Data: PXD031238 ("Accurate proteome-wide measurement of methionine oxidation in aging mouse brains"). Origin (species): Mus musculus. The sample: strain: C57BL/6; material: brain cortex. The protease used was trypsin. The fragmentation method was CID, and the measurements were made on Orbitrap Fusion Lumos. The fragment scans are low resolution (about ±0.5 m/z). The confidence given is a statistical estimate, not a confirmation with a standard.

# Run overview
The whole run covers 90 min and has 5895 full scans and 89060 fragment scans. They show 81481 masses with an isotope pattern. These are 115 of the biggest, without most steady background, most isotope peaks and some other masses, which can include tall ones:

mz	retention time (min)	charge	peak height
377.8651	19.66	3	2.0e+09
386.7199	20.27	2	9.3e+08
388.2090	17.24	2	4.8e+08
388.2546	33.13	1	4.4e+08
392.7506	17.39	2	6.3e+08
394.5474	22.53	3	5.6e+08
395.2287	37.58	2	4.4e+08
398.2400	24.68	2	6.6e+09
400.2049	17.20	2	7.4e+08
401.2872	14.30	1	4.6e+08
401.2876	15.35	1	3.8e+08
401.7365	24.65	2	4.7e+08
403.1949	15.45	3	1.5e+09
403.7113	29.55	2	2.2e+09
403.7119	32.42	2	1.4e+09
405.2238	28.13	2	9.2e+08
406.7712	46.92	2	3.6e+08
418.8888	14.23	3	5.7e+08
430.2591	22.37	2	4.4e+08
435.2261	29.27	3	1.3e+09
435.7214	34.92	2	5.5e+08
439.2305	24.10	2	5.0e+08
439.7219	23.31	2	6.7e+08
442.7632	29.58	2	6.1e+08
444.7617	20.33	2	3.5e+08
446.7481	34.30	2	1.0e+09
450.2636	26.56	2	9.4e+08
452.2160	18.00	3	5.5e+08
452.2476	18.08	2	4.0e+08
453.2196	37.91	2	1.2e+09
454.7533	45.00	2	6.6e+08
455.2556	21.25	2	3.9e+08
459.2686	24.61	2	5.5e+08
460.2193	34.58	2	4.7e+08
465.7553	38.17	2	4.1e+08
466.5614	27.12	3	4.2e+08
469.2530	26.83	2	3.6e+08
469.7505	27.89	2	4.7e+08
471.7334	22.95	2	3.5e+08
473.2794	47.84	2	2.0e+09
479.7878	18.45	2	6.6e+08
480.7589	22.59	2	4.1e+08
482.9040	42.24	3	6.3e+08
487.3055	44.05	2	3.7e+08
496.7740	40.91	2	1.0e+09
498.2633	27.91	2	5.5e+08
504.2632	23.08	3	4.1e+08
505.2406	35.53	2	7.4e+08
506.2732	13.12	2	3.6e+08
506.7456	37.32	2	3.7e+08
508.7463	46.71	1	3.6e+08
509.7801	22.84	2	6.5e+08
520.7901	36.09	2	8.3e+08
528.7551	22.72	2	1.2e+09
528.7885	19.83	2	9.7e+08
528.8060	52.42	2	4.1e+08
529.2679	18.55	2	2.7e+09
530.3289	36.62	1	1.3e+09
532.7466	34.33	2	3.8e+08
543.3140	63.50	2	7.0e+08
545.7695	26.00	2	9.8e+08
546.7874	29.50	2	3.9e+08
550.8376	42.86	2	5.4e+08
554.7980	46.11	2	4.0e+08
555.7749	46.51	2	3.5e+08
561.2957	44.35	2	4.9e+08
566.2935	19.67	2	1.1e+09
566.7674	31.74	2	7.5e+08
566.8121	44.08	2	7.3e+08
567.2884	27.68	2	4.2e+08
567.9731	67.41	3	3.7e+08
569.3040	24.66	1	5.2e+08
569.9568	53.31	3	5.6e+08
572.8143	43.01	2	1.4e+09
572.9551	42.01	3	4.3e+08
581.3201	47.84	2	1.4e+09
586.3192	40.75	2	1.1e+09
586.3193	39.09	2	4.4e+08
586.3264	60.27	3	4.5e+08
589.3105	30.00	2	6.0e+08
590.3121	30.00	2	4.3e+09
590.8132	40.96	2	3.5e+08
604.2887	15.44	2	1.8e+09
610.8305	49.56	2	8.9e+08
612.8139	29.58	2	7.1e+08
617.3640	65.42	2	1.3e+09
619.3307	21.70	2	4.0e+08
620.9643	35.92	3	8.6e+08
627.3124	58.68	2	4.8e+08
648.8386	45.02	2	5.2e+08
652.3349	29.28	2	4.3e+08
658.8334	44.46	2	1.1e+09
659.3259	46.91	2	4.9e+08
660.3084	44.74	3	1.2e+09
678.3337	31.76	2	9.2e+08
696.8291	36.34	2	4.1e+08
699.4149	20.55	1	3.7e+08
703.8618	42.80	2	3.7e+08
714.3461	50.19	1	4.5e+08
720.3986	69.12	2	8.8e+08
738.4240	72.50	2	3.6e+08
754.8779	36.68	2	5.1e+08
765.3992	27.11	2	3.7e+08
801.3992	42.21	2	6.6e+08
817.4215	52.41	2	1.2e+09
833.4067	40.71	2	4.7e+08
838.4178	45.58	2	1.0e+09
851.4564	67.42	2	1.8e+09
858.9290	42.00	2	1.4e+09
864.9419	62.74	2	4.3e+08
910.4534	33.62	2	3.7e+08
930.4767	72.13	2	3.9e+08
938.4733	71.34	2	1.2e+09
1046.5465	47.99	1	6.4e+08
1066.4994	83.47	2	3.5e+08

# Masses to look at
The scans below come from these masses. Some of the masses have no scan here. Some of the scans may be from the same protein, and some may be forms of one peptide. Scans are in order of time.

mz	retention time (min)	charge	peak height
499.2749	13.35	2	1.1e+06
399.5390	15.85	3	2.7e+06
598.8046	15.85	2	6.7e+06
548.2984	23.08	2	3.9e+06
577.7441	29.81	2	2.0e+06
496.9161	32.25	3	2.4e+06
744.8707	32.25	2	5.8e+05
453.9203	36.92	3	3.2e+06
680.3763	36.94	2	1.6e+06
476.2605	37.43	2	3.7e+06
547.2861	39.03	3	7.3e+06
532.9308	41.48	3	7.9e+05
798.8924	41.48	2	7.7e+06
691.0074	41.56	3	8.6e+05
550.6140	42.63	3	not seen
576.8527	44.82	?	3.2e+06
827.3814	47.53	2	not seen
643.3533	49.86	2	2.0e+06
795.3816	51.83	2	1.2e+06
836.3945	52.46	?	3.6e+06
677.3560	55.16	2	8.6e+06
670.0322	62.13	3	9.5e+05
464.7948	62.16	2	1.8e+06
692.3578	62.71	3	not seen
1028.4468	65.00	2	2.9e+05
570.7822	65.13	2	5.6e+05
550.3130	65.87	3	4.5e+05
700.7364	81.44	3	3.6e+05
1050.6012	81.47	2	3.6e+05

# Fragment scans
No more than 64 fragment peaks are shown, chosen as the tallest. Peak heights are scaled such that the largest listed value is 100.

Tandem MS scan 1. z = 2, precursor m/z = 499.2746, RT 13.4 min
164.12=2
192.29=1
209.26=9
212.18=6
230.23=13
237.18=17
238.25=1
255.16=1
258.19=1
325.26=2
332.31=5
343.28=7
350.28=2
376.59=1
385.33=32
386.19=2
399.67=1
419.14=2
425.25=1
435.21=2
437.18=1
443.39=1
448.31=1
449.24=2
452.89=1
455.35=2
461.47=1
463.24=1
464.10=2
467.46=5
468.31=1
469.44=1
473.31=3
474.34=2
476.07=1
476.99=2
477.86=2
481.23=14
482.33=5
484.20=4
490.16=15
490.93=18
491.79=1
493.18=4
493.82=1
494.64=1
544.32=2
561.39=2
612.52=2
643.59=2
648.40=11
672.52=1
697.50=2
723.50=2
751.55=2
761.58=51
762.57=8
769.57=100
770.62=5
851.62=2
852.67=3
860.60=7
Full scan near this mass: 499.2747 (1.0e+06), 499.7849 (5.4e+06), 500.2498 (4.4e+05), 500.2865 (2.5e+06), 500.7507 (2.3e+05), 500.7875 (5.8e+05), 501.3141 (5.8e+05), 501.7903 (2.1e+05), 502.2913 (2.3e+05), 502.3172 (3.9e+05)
Match: HVISSAQQK
P(correct): 99%
Source protein: 5-phosphohydroxy-L-lysine phospho-lyase (Phykpl, Q8R1K4)
What each peak is:
648.40,y(6)
761.58,y(7) +I
860.60,y(8) +V
237.18,b(2) +HV
350.28,b(3) +I
723.50,b(7)
851.62,b(8) +Q
385.33,y(3)-H2O
332.31,b(3)-H2O
209.26,a(2)
490.16,precursor-H2O++
386.19,y(3)-H2O M+1
762.57,y(7) M+1

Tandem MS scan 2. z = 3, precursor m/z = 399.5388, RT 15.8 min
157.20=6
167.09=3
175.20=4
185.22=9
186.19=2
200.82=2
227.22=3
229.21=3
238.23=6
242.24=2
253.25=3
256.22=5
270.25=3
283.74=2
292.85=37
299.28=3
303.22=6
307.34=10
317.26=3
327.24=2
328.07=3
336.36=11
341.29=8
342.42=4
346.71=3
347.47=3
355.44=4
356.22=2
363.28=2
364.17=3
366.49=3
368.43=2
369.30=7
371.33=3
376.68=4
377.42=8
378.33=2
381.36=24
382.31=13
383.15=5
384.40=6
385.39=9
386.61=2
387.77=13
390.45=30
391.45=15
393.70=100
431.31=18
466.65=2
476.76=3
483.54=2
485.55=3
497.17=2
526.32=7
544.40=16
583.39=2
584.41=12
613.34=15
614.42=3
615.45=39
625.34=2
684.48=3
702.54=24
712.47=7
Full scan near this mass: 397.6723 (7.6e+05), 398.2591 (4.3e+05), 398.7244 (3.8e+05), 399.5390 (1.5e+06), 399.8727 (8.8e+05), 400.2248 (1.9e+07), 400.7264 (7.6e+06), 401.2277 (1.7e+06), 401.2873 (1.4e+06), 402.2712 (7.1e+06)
Match: HTTSVSPSPAGR
P(correct): 95%
Source protein: Dedicator of cytokinesis protein 4 (Dock4, P59764)
What each peak is:
175.20,y(1) +R
303.22,y(3) +AG
584.41,y(6) +PSP
292.85,y(6)++
336.36,y(7)++ +S
526.32,b(5)
613.34,b(6) +S
307.34,b(6)++
390.45,b(8)-H2O++
393.70,precursor-H2O+++
614.42,b(6) M+1

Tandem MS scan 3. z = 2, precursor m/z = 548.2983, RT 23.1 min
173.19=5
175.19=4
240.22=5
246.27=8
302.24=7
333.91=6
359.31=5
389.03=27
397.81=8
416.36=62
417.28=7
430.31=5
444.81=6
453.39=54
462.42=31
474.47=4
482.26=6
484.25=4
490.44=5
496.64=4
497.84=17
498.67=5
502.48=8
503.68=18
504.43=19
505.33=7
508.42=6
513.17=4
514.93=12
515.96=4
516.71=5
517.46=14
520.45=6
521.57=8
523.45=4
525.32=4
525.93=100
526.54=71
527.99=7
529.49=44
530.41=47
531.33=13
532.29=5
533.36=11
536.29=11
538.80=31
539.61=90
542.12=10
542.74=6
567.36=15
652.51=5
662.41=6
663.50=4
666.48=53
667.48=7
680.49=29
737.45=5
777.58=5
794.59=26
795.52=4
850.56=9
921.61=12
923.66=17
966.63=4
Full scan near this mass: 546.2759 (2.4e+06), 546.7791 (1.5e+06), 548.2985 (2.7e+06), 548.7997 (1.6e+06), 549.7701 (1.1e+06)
Match: TAEQHLGLAR
P(correct): 99%
Source protein: Spectrin beta chain (Sptbn4, Q8VIE5)
What each peak is:
175.19,y(1) +R
246.27,y(2) +A
359.31,y(3) +L
416.36,y(4) +G
529.49,y(5) +L
666.48,y(6) +H
333.91,y(6)++
794.59,y(7) +Q
397.81,y(7)++
923.66,y(8) +E
462.42,y(8)++
497.84,y(9)++ +A
173.19,b(2) +TA
302.24,b(3) +E
430.31,b(4) +Q
567.36,b(5) +H
680.49,b(6) +L
737.45,b(7) +G
850.56,b(8) +L
921.61,b(9) +A
777.58,y(7)-NH3
662.41,b(6)-H2O
652.51,a(6)
539.61,precursor-H2O++
417.28,y(4) M+1
667.48,y(6) M+1
795.52,y(7) M+1

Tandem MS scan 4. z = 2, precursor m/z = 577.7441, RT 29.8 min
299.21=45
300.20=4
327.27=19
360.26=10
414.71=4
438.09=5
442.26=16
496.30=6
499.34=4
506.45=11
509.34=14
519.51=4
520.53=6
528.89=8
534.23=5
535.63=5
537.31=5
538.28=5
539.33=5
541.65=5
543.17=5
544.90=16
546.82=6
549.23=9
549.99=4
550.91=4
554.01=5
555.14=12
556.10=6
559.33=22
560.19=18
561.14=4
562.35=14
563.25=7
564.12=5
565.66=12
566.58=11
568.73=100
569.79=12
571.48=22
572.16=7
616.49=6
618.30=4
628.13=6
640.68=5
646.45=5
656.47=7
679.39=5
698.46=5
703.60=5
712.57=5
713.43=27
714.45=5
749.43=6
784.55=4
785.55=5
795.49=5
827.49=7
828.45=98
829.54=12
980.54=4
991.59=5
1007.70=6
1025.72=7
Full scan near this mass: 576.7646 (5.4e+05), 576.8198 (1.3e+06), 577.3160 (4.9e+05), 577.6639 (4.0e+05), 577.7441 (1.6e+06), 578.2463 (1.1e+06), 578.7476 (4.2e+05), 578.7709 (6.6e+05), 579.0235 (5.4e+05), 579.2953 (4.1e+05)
Match: YYDGFM[Oxidation]GQR picked at isotope +2
P(correct): 35%
Source protein: Regulatory-associated protein of mTOR (Rptor, Q8K4Q0), if the peptide is right
What each peak is:
360.26,y(3) +GQR
327.27,b(2) +YY
442.26,b(3) +D
499.34,b(4) +G
646.45,b(5) +F
299.21,a(2)

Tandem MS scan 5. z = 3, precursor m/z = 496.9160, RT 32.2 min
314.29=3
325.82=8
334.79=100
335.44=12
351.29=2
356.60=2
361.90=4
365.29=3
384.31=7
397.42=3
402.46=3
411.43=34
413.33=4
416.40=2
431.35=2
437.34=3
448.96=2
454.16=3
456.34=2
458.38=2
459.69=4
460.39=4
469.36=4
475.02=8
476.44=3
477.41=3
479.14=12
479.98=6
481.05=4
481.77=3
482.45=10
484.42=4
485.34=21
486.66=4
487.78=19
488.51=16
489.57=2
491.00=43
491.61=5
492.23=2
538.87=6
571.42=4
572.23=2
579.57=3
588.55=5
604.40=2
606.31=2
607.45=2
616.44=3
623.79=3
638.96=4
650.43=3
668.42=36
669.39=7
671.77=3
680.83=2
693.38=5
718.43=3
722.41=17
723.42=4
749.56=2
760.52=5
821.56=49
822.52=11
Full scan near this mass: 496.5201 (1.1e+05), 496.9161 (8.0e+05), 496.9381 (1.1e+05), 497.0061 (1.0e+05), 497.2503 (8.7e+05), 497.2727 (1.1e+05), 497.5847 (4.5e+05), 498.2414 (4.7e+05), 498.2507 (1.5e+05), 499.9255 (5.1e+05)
Match: KYSDVEVPASVTGH
P(correct): 99%
Source protein: Alpha-adducin (Add1, Q9QYC0)
What each peak is:
314.29,y(3) +TGH
413.33,y(4) +V
571.42,y(6) +AS
668.42,y(7) +P
334.79,y(7)++
722.41,b(6)
821.56,b(7) +V
411.43,b(7)++
482.45,y(5)-H2O
491.00,precursor-H2O+++
669.39,y(7) M+1
723.42,b(6) M+1
822.52,b(7) M+1

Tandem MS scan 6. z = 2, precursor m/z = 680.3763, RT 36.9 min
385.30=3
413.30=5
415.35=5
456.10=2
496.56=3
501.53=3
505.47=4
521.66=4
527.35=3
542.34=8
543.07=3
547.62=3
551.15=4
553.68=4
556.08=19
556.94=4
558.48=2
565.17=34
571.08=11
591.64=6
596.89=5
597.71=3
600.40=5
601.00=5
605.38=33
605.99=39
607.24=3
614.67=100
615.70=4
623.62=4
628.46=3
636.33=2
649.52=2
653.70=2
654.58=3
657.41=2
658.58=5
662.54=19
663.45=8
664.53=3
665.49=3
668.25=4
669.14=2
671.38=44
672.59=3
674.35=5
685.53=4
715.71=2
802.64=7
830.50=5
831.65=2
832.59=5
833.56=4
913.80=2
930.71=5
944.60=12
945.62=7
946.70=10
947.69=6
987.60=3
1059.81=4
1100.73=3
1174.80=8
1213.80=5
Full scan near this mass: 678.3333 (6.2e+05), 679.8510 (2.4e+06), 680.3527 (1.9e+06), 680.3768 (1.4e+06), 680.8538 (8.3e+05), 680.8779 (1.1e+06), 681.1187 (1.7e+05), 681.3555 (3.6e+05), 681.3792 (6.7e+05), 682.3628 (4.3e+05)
Match: GKDEQSTLQLLK
P(correct): 99%
Source protein: Spectrin beta chain (Sptbn4, Q8VIE5)
What each peak is:
501.53,y(4)
614.67,y(5) +L
715.71,y(6) +T
802.64,y(7) +S
930.71,y(8) +Q
1059.81,y(9) +E
1174.80,y(10) +D
558.48,b(5)
987.60,b(9)
1100.73,b(10) +L
1213.80,b(11) +L
413.30,b(4)-NH3
628.46,b(6)-NH3
671.38,precursor-H2O++
615.70,y(5) M+1

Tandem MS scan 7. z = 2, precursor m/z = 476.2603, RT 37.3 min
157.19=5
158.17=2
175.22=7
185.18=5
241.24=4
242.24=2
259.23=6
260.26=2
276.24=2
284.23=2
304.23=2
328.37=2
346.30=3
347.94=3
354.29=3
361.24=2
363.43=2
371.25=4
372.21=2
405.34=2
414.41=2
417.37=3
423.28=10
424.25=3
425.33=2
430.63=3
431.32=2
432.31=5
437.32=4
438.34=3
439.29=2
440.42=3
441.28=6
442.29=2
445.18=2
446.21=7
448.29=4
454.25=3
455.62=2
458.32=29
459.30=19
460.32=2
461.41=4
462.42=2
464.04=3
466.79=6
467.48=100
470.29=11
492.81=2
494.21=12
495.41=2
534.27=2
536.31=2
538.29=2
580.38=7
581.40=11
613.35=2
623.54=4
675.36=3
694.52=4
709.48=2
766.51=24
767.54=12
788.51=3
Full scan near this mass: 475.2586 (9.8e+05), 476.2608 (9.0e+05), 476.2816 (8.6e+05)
Match: QELSAYIK
P(correct): 99%
Source protein: Tetratricopeptide repeat protein 39C (Ttc39c, Q8VE09)
What each peak is:
260.26,y(2) +IK
423.28,y(3) +Y
494.21,y(4) +A
581.40,y(5) +S
694.52,y(6) +L
371.25,b(3) +QEL
458.32,b(4) +S
405.34,y(3)-H2O
241.24,b(2)-NH3
354.29,b(3)-NH3
441.28,b(4)-NH3
675.36,b(6)-NH3
788.51,b(7)-NH3
467.48,precursor-H2O++
424.25,y(3) M+1
442.29,b(4)-NH3 M+1

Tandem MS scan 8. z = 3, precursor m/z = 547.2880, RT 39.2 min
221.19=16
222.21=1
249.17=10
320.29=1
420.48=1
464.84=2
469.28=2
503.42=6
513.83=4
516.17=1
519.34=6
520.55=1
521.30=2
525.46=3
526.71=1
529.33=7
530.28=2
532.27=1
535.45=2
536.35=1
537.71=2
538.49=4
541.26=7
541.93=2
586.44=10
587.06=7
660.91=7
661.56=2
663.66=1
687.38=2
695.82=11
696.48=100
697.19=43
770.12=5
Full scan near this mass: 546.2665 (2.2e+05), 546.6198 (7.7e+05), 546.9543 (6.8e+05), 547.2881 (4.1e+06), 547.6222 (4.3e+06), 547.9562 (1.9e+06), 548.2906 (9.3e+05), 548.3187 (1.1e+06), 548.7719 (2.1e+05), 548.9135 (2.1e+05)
Match: not identified

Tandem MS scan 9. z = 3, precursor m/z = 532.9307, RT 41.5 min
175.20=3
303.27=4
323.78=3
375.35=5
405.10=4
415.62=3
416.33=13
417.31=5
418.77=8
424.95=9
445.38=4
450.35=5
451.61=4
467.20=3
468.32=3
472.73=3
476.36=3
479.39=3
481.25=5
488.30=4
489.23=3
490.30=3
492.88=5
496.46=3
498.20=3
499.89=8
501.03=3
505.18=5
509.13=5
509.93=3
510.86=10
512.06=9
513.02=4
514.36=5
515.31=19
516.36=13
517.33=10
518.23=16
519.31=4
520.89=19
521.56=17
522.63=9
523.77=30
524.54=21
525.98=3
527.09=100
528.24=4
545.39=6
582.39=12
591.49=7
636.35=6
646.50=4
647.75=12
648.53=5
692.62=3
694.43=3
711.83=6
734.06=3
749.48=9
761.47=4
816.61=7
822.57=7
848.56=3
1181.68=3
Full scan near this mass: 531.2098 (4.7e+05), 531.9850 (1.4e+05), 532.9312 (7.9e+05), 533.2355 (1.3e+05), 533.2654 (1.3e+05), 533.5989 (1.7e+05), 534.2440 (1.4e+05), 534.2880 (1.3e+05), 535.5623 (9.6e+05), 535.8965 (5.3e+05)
Match: SGAIM[Oxidation]SALSDTEIQR picked at isotope +2
P(correct): 99%
Source protein: Liprin-alpha-2 (Ppfia2, Q8BSS9)
What each peak is:
175.20,y(1) +R
303.27,y(2) +Q
416.33,y(3) +I
646.50,y(5) +TE
761.47,y(6) +D
848.56,y(7) +S
424.95,y(7)++
481.25,y(8)++ +L
476.36,b(5)
417.31,y(3) M+1

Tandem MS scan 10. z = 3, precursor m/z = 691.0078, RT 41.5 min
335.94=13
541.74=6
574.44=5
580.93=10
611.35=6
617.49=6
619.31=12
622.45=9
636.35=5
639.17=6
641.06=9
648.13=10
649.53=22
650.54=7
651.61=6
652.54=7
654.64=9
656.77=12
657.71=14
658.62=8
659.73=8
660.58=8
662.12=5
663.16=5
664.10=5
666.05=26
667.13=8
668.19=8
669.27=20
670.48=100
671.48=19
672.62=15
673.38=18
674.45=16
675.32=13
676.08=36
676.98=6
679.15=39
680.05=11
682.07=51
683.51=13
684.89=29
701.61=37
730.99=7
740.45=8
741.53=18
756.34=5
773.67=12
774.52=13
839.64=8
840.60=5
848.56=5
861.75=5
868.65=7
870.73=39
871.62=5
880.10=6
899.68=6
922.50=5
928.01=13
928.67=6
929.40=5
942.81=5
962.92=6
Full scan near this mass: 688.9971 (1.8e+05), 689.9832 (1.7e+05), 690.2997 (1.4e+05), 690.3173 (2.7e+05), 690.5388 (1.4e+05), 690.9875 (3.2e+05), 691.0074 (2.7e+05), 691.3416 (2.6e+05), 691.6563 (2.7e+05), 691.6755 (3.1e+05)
Match: SVSYHLSPEENSAPDALVR
P(correct): 90%
Source protein: Protein phosphatase 1 regulatory subunit 16A (Ppp1r16a, Q923M0)
What each peak is:
670.48,y(6)
335.94,y(6)++
741.53,y(7) +A
649.53,y(12)++
574.44,b(5)
774.52,b(7) +LS
622.45,b(11)++
666.05,b(12)++ +S
701.61,b(13)++ +A
652.54,y(6)-H2O
671.48,y(6) M+1

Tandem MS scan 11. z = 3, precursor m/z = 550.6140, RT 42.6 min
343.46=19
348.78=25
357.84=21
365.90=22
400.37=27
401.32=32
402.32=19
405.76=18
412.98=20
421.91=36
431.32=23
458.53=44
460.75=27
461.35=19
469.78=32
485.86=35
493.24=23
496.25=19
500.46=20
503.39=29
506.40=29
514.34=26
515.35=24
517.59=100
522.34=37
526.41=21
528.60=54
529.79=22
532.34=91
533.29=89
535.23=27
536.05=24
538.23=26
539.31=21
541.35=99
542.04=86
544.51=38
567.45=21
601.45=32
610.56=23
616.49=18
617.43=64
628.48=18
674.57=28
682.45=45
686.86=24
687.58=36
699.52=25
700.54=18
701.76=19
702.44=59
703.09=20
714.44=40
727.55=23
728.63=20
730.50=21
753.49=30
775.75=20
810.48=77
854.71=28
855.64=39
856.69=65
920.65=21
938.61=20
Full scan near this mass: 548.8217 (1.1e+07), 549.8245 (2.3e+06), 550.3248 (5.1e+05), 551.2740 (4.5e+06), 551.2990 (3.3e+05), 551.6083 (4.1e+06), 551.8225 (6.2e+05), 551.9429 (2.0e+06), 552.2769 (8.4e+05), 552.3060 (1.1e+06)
Match: KEYEGEAILWQQR
P(correct): 90%
Source protein: Protein phosphatase 1 regulatory inhibitor subunit 16B (Ppp1r16b, Q8VHQ3)
What each peak is:
431.32,y(3) +QQR
617.43,y(4) +W
730.50,y(5) +L
365.90,y(5)++
522.34,y(8)++ +EAI
460.75,b(8)++
517.59,b(9)++ +L
610.56,b(10)++ +W
674.57,b(11)++ +Q

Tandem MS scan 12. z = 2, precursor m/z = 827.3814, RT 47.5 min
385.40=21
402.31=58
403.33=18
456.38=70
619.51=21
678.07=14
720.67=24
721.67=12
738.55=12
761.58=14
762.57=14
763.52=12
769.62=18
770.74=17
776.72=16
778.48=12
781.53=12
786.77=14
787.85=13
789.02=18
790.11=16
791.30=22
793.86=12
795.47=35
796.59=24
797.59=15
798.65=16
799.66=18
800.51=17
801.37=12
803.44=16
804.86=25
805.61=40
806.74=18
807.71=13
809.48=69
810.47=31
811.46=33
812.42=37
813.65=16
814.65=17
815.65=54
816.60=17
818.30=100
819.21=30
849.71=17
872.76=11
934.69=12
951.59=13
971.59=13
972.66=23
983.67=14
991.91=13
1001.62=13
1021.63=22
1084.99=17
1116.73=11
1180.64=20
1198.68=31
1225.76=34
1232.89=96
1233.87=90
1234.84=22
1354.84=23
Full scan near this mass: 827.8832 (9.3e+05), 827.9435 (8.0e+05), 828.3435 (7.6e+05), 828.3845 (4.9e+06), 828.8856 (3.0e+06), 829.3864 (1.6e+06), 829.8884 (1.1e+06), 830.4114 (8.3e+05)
Match: LWEGM[Oxidation]GDETYPLAR
P(correct): 99%
Source protein: Diacylglycerol kinase epsilon (Dgke, Q9R1C6)
What each peak is:
456.38,y(4)
619.51,y(5) +Y
720.67,y(6) +T
849.71,y(7) +E
1021.63,y(9) +GD
1225.76,y(11) +GM[Oxidation]
1354.84,y(12) +E
678.07,y(12)++
805.61,b(7)
934.69,b(8) +E
1198.68,b(10) +TY
1180.64,b(10)-H2O
818.30,precursor-H2O++
721.67,y(6) M+1
806.74,b(7) M+1

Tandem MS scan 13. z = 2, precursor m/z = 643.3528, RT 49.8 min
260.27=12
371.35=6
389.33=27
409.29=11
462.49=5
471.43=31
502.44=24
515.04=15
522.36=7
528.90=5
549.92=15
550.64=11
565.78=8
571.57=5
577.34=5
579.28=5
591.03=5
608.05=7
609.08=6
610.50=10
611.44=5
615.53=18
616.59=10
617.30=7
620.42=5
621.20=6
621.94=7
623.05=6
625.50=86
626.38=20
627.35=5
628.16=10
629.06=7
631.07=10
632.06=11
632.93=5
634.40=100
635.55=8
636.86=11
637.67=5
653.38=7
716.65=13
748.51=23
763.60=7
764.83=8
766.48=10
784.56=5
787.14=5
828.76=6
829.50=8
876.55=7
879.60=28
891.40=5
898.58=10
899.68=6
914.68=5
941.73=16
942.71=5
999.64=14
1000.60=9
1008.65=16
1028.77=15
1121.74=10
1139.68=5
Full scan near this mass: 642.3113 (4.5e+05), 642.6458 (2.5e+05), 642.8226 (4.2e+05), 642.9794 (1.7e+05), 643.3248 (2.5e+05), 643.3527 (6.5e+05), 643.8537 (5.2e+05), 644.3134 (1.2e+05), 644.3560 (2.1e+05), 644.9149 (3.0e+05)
Match: EQSPQTLLELK
P(correct): 99%
Source protein: Protein phosphatase 1 regulatory inhibitor subunit 16B (Ppp1r16b, Q8VHQ3)
What each peak is:
260.27,y(2) +LK
389.33,y(3) +E
502.44,y(4) +L
615.53,y(5) +L
716.65,y(6) +T
941.73,y(8) +PQ
471.43,y(8)++
1028.77,y(9) +S
515.04,y(9)++
784.56,b(7)
1139.68,b(10) +LEL
371.35,y(3)-H2O
653.38,b(6)-H2O
766.48,b(7)-H2O
879.60,b(8)-H2O
1008.65,b(9)-H2O
1121.74,b(10)-H2O
634.40,precursor-H2O++
942.71,y(8) M+1

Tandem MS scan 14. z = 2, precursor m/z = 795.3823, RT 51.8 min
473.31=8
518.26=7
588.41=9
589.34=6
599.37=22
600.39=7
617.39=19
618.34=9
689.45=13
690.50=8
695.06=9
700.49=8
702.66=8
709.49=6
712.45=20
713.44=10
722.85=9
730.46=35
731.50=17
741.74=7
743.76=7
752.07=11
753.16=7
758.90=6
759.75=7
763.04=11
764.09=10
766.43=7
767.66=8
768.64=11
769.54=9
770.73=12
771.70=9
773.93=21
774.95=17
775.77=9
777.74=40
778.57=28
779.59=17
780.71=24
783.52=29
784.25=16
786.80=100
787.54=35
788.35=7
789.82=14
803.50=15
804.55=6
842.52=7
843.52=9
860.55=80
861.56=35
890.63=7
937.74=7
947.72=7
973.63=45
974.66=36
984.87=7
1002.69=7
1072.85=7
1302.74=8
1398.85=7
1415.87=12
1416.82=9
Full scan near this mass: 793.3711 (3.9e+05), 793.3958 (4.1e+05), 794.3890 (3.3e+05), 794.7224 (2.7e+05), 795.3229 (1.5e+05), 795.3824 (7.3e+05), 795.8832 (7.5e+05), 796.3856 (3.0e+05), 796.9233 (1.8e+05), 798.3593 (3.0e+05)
Match: SWDEVIGNTDNAIR
P(correct): 99%
Source protein: WD repeat domain 17 (Wdr17, E9Q271)
What each peak is:
473.31,y(4)
588.41,y(5) +D
689.45,y(6) +T
803.50,y(7) +N
860.55,y(8) +G
973.63,y(9) +I
752.07,y(13)++
518.26,b(4)
617.39,b(5) +V
730.46,b(6) +I
787.54,b(7) +G
1002.69,b(9) +NT
1302.74,b(12) +DNA
1415.87,b(13) +I
842.52,y(8)-H2O
843.52,y(8)-NH3
599.37,b(5)-H2O
712.45,b(6)-H2O
1398.85,b(13)-NH3
786.80,precursor-H2O++
600.39,b(5)-H2O M+1
618.34,b(5) M+1
713.44,b(6)-H2O M+1
731.50,b(6) M+1
788.35,b(7) M+1
804.55,y(7) M+1
861.56,y(8) M+1
974.66,y(9) M+1
1416.82,b(13) M+1

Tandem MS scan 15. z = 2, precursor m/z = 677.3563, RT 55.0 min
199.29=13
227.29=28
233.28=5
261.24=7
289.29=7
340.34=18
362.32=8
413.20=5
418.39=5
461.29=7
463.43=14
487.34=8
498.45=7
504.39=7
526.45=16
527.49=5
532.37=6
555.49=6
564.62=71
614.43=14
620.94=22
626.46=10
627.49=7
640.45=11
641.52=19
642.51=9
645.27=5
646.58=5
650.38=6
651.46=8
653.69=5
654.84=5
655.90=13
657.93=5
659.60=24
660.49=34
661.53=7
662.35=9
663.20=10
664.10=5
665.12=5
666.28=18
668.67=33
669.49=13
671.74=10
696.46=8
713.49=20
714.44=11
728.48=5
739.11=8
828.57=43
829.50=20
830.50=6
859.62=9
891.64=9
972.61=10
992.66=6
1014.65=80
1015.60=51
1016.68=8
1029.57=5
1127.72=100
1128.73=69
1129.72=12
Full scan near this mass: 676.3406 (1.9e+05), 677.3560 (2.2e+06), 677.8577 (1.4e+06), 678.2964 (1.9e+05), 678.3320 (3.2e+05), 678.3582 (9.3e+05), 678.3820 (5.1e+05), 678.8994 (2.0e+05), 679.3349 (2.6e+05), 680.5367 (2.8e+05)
Match: LIIWDSYTTNK
P(correct): 99%
Source protein: Guanine nucleotide-binding protein G(I)/G(S)/G(T) subunit beta-1 (Gnb1, P62874) (or a close relative)
What each peak is:
261.24,y(2) +NK
362.32,y(3) +T
463.43,y(4) +T
626.46,y(5) +Y
713.49,y(6) +S
828.57,y(7) +D
1014.65,y(8) +W
1127.72,y(9) +I
564.62,y(9)++
620.94,y(10)++ +I
227.29,b(2) +LI
340.34,b(3) +I
526.45,b(4) +W
641.52,b(5) +D
728.48,b(6) +S
891.64,b(7) +Y
992.66,b(8) +T
696.46,y(6)-NH3
199.29,a(2)
498.45,a(4)
668.67,precursor-H2O++
527.49,b(4) M+1
642.51,b(5) M+1
714.44,y(6) M+1
829.50,y(7) M+1
1015.60,y(8) M+1
1128.73,y(9) M+1

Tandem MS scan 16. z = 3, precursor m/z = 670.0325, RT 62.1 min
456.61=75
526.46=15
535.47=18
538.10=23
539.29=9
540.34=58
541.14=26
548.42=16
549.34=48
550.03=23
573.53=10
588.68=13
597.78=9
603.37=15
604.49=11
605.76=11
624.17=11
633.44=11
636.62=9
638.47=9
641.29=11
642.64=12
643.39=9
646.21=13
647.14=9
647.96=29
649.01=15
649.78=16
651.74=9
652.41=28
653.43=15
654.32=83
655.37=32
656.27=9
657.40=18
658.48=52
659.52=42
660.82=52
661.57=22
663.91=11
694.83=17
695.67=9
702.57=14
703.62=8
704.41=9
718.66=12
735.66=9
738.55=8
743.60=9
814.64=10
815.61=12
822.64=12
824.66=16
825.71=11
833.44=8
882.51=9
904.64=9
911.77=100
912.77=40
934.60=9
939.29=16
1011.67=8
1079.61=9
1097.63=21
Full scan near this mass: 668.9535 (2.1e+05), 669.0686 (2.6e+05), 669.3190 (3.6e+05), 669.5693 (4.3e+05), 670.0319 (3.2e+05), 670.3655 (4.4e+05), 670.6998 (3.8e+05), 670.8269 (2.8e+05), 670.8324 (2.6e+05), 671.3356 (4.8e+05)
Match: NYHM[Oxidation]VGLTYPAAVIVTLK picked at isotope +2
P(correct): 40%
Source protein: Dual specificity calcium/calmodulin-dependent 3',5'-cyclic nucleotide phosphodiesterase 1A (Pde1a, Q61481), if the peptide is right
What each peak is:
573.53,y(5)
743.60,y(7) +AV
814.64,y(8) +A
911.77,y(9) +P
456.61,y(9)++
538.10,y(10)++ +Y
588.68,y(11)++ +T
548.42,b(9)++
912.77,y(9) M+1

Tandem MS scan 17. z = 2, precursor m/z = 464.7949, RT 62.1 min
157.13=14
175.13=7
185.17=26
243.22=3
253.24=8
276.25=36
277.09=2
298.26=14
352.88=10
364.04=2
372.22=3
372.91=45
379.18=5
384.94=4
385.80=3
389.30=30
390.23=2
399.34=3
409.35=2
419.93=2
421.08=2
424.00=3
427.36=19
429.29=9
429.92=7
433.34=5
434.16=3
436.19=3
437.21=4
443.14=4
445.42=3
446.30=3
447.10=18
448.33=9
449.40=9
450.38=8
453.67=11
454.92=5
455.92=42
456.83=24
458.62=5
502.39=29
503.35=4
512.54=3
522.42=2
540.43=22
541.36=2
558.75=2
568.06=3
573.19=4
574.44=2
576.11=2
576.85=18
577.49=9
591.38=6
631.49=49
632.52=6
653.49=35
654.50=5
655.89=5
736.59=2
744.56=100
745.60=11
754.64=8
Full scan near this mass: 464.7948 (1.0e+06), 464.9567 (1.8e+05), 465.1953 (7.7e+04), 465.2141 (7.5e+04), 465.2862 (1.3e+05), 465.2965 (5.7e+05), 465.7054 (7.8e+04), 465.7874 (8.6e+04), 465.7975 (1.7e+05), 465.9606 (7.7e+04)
Match: ALLELLTR
P(correct): 99%
Source protein: ArfGAP with dual PH domains 1 (Adap1, E9PY16)
What each peak is:
175.13,y(1) +R
276.25,y(2) +T
389.30,y(3) +L
502.39,y(4) +L
631.49,y(5) +E
744.56,y(6) +L
372.91,y(6)++
429.29,y(7)++ +L
185.17,b(2) +AL
298.26,b(3) +L
427.36,b(4) +E
540.43,b(5) +L
653.49,b(6) +L
754.64,b(7) +T
409.35,b(4)-H2O
522.42,b(5)-H2O
736.59,b(7)-H2O
399.34,a(4)
157.13,a(2) or y(1)-H2O
455.92,precursor-H2O++
390.23,y(3) M+1
503.35,y(4) M+1
541.36,b(5) M+1
632.52,y(5) M+1
654.50,b(6) M+1
745.60,y(6) M+1

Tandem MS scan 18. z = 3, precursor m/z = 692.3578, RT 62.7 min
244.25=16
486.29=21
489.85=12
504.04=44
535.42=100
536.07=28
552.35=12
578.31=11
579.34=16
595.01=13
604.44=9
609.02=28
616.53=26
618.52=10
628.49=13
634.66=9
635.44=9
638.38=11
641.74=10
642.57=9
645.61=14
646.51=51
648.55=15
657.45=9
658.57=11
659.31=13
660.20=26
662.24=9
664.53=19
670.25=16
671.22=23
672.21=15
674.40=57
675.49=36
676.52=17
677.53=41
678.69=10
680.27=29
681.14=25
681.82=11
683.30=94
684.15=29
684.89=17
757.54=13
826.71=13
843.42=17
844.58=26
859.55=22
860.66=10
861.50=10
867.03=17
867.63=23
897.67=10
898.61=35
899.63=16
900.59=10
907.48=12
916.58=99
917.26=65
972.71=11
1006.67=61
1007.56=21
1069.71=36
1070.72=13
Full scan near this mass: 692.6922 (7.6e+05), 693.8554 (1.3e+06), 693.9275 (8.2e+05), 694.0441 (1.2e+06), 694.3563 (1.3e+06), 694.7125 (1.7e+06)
Match: FHYLQVAFPGASDADLVPK
P(correct): 90%
Source protein: ArfGAP with dual PH domains 1 (Adap1, E9PY16)
What each peak is:
244.25,y(2) +PK
757.54,y(7)
844.58,y(8) +S
972.71,y(10) +GA
1069.71,y(11) +P
535.42,y(11)++
609.02,y(12)++ +F
859.55,b(7)
1006.67,b(8) +F
504.04,b(8)++
552.35,b(9)++ +P
616.53,b(11)++ +GA
660.20,b(12)++ +S
867.03,b(16)++
916.58,b(17)++ +V
860.66,b(7) M+1
1007.56,b(8) M+1
1070.72,y(11) M+1

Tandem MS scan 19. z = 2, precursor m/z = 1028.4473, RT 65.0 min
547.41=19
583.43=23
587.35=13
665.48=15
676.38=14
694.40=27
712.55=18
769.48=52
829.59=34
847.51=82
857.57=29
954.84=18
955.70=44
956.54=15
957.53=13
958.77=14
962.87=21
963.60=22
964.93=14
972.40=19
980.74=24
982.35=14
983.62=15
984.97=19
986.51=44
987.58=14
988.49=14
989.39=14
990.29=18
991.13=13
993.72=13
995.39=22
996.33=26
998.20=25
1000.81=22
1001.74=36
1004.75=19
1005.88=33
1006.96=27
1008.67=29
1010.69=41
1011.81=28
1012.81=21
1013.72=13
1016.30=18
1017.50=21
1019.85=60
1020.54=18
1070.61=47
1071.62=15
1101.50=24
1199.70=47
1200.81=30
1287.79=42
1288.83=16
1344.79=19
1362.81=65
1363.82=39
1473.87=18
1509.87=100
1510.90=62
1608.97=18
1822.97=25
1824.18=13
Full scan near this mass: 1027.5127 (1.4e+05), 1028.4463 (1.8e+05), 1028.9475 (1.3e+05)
Match: no confident match

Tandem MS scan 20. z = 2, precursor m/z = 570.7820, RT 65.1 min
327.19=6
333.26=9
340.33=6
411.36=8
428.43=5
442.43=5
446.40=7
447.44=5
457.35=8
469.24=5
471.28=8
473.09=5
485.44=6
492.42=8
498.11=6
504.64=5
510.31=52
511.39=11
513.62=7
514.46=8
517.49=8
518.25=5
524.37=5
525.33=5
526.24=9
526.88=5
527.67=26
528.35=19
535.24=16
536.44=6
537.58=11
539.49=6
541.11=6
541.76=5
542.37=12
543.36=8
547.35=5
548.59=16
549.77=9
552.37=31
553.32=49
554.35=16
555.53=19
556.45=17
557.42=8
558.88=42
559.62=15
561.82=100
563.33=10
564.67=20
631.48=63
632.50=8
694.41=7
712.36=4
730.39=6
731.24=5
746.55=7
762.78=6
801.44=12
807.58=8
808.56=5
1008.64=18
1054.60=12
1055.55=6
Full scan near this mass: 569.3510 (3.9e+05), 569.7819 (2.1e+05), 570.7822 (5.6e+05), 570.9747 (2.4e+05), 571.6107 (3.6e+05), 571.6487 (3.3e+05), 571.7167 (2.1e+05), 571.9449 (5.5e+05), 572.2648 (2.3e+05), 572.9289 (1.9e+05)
Match: LLLAGYDDFN
P(correct): 95%
Source protein: Guanine nucleotide-binding protein G(I)/G(S)/G(T) subunit beta-1 (Gnb1, P62874) (or a close relative)
What each peak is:
510.31,y(4)
730.39,y(6) +GY
801.44,y(7) +A
340.33,b(3) +LLL
411.36,b(4) +A
631.48,b(6) +GY
746.55,b(7) +D
1008.64,b(9) +DF
712.36,y(6)-H2O
561.82,precursor-H2O++
511.39,y(4) M+1
632.50,b(6) M+1

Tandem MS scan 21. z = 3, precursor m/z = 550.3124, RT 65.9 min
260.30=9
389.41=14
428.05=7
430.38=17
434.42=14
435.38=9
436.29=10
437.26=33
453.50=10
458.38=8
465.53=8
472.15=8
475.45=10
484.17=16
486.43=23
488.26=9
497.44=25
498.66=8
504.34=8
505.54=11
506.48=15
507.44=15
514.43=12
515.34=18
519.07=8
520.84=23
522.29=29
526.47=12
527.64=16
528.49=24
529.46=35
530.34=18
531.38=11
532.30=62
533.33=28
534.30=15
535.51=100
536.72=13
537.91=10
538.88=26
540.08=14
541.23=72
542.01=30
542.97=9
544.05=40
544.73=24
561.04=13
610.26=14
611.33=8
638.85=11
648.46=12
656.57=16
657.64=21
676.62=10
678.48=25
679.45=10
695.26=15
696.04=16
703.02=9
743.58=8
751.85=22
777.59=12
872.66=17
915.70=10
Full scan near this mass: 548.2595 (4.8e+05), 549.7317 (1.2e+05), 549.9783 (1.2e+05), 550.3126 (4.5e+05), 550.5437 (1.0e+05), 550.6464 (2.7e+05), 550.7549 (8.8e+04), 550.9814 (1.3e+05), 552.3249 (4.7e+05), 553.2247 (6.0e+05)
Match: KLWDISEVM[Oxidation]VGILK picked at isotope +2
P(correct): 99%
Source protein: Retinol dehydrogenase 14 (Rdh14, Q9ERI6)
What each peak is:
260.30,y(2) +LK
430.38,y(4) +GI
529.46,y(5) +V
676.62,y(6) +M[Oxidation]
656.57,b(5)
743.58,b(6) +S
872.66,b(7) +E
486.43,b(8)++ +V
428.05,b(7)-H2O++
544.05,precursor-H2O+++

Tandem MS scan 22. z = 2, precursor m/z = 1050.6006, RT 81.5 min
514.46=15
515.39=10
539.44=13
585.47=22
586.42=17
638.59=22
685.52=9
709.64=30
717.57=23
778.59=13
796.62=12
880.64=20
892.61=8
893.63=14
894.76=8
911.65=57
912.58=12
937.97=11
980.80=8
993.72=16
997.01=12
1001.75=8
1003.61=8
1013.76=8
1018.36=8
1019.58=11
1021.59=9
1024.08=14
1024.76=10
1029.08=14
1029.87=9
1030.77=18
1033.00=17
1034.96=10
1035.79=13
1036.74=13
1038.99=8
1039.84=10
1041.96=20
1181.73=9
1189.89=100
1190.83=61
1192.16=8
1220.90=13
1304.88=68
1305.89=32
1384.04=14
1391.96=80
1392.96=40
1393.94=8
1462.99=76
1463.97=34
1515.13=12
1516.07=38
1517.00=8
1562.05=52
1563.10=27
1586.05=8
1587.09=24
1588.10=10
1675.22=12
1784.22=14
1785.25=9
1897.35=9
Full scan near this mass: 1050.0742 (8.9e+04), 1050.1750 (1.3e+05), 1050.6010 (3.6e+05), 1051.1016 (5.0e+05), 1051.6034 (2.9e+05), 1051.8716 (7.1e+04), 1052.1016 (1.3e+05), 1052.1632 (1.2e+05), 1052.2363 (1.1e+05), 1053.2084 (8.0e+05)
Match: LIAQIVASDPVLYSEAILGK
P(correct): 99%
Source protein: Ubiquitin thioesterase OTU1 (Yod1, Q8CB27)
What each peak is:
717.57,y(7)
880.64,y(8) +Y
993.72,y(9) +L
1189.89,y(11) +PV
1304.88,y(12) +D
1391.96,y(13) +S
1462.99,y(14) +A
1562.05,y(15) +V
1675.22,y(16) +I
937.97,y(18)++ +AQ
539.44,b(5)
638.59,b(6) +V
709.64,b(7) +A
796.62,b(8) +S
911.65,b(9) +D
1220.90,b(12) +PVL
1384.04,b(13) +Y
1784.22,b(17)
1897.35,b(18) +L
778.59,b(8)-H2O
893.63,b(9)-H2O
980.80,a(10)
1041.96,precursor-H2O++
894.76,b(9)-H2O M+1
912.58,b(9) M+1
1190.83,y(11) M+1
1305.89,y(12) M+1
1392.96,y(13) M+1
1463.97,y(14) M+1
1563.10,y(15) M+1
1785.25,b(17) M+1

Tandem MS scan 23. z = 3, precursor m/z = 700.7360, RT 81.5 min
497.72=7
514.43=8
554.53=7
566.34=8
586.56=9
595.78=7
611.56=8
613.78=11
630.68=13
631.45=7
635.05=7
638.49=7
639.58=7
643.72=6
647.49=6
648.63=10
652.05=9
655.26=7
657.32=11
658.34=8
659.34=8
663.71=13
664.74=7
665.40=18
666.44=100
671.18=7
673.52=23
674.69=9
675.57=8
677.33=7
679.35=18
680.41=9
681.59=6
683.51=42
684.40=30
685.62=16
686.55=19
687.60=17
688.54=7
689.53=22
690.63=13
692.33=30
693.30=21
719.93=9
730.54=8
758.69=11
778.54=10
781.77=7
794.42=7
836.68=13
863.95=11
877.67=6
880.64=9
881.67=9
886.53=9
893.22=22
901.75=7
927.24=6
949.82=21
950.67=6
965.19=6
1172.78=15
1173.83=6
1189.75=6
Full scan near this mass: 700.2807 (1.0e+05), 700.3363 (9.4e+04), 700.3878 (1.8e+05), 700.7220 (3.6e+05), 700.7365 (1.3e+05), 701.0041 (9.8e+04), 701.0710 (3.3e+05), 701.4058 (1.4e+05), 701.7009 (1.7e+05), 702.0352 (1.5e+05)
The same neutral mass as scan 22, at another charge and at about the same time. Shared peaks include that scan's b(6), y(8) and y(11).
Match: LIAQIVASDPVLYSEAILGK
P(correct): 90%
Source protein: Ubiquitin thioesterase OTU1 (Yod1, Q8CB27)
What each peak is:
880.64,y(8)
1189.75,y(11) +PVL
638.49,b(6)
554.53,b(11)++
778.54,b(8)-H2O
683.51,b(13)-H2O++
692.33,b(13)++ or b(7)-NH3

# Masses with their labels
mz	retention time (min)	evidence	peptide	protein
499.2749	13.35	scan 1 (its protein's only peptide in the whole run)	HVISSAQQK	Phykpl (rests on one peptide)
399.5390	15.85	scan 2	HTTSVSPSPAGR	Dock4
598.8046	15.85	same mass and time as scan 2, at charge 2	HTTSVSPSPAGR	Dock4
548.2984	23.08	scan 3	TAEQHLGLAR	Sptbn4
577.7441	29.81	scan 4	YYDGFM[Oxidation]GQR picked at isotope +2 (only a guess)	Rptor, if the peptide is right
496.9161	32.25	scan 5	KYSDVEVPASVTGH	Add1
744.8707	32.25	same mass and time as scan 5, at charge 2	KYSDVEVPASVTGH	Add1
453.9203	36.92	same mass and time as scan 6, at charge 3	GKDEQSTLQLLK	Sptbn4
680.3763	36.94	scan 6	GKDEQSTLQLLK	Sptbn4
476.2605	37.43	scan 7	QELSAYIK	Ttc39c
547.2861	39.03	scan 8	unlabelled	-
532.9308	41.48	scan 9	SGAIM[Oxidation]SALSDTEIQR picked at isotope +2	Ppfia2
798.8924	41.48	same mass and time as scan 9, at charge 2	SGAIM[Oxidation]SALSDTEIQR picked at isotope +2	Ppfia2
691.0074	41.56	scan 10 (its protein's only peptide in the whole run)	SVSYHLSPEENSAPDALVR	Ppp1r16a (rests on one peptide)
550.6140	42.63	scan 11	KEYEGEAILWQQR	Ppp1r16b
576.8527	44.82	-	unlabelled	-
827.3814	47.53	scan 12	LWEGM[Oxidation]GDETYPLAR	Dgke
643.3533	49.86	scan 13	EQSPQTLLELK	Ppp1r16b
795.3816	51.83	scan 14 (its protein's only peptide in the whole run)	SWDEVIGNTDNAIR	Wdr17 (rests on one peptide)
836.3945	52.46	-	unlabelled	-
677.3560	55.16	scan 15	LIIWDSYTTNK	Gnb1 (or a close relative)
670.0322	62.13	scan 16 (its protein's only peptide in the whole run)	NYHM[Oxidation]VGLTYPAAVIVTLK picked at isotope +2 (only a guess)	Pde1a, if the peptide is right (rests on one peptide)
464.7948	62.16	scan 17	ALLELLTR	Adap1
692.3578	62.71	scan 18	FHYLQVAFPGASDADLVPK	Adap1
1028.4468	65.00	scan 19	unlabelled	-
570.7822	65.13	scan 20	LLLAGYDDFN	Gnb1 (or a close relative)
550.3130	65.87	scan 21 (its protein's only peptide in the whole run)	KLWDISEVM[Oxidation]VGILK picked at isotope +2	Rdh14 (rests on one peptide)
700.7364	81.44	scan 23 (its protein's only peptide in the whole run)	LIAQIVASDPVLYSEAILGK	Yod1 (rests on one peptide)
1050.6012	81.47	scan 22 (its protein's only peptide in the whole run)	LIAQIVASDPVLYSEAILGK	Yod1 (rests on one peptide)

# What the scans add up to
- Scans 3 and 6: 2 peptides of Spectrin beta chain (Sptbn4, Q8VIE5). These scans cover residues 248-257 and 1646-1657 of its 2561 residues.
- Scans 11 and 13: 2 peptides of Protein phosphatase 1 regulatory inhibitor subunit 16B (Ppp1r16b, Q8VHQ3). These scans cover residues 360-372 and 475-485 of its 568 residues.
- Scans 15 and 20: 2 peptides of Guanine nucleotide-binding protein G(I)/G(S)/G(T) subunit beta-1 (Gnb1, P62874). These scans cover residues 79-89 and 284-293 of its 340 residues. Each could also come from a close relative.
- Scans 17 and 18: 2 peptides of ArfGAP with dual PH domains 1 (Adap1, E9PY16). These scans cover residues 8-15 and 230-248 of its 374 residues.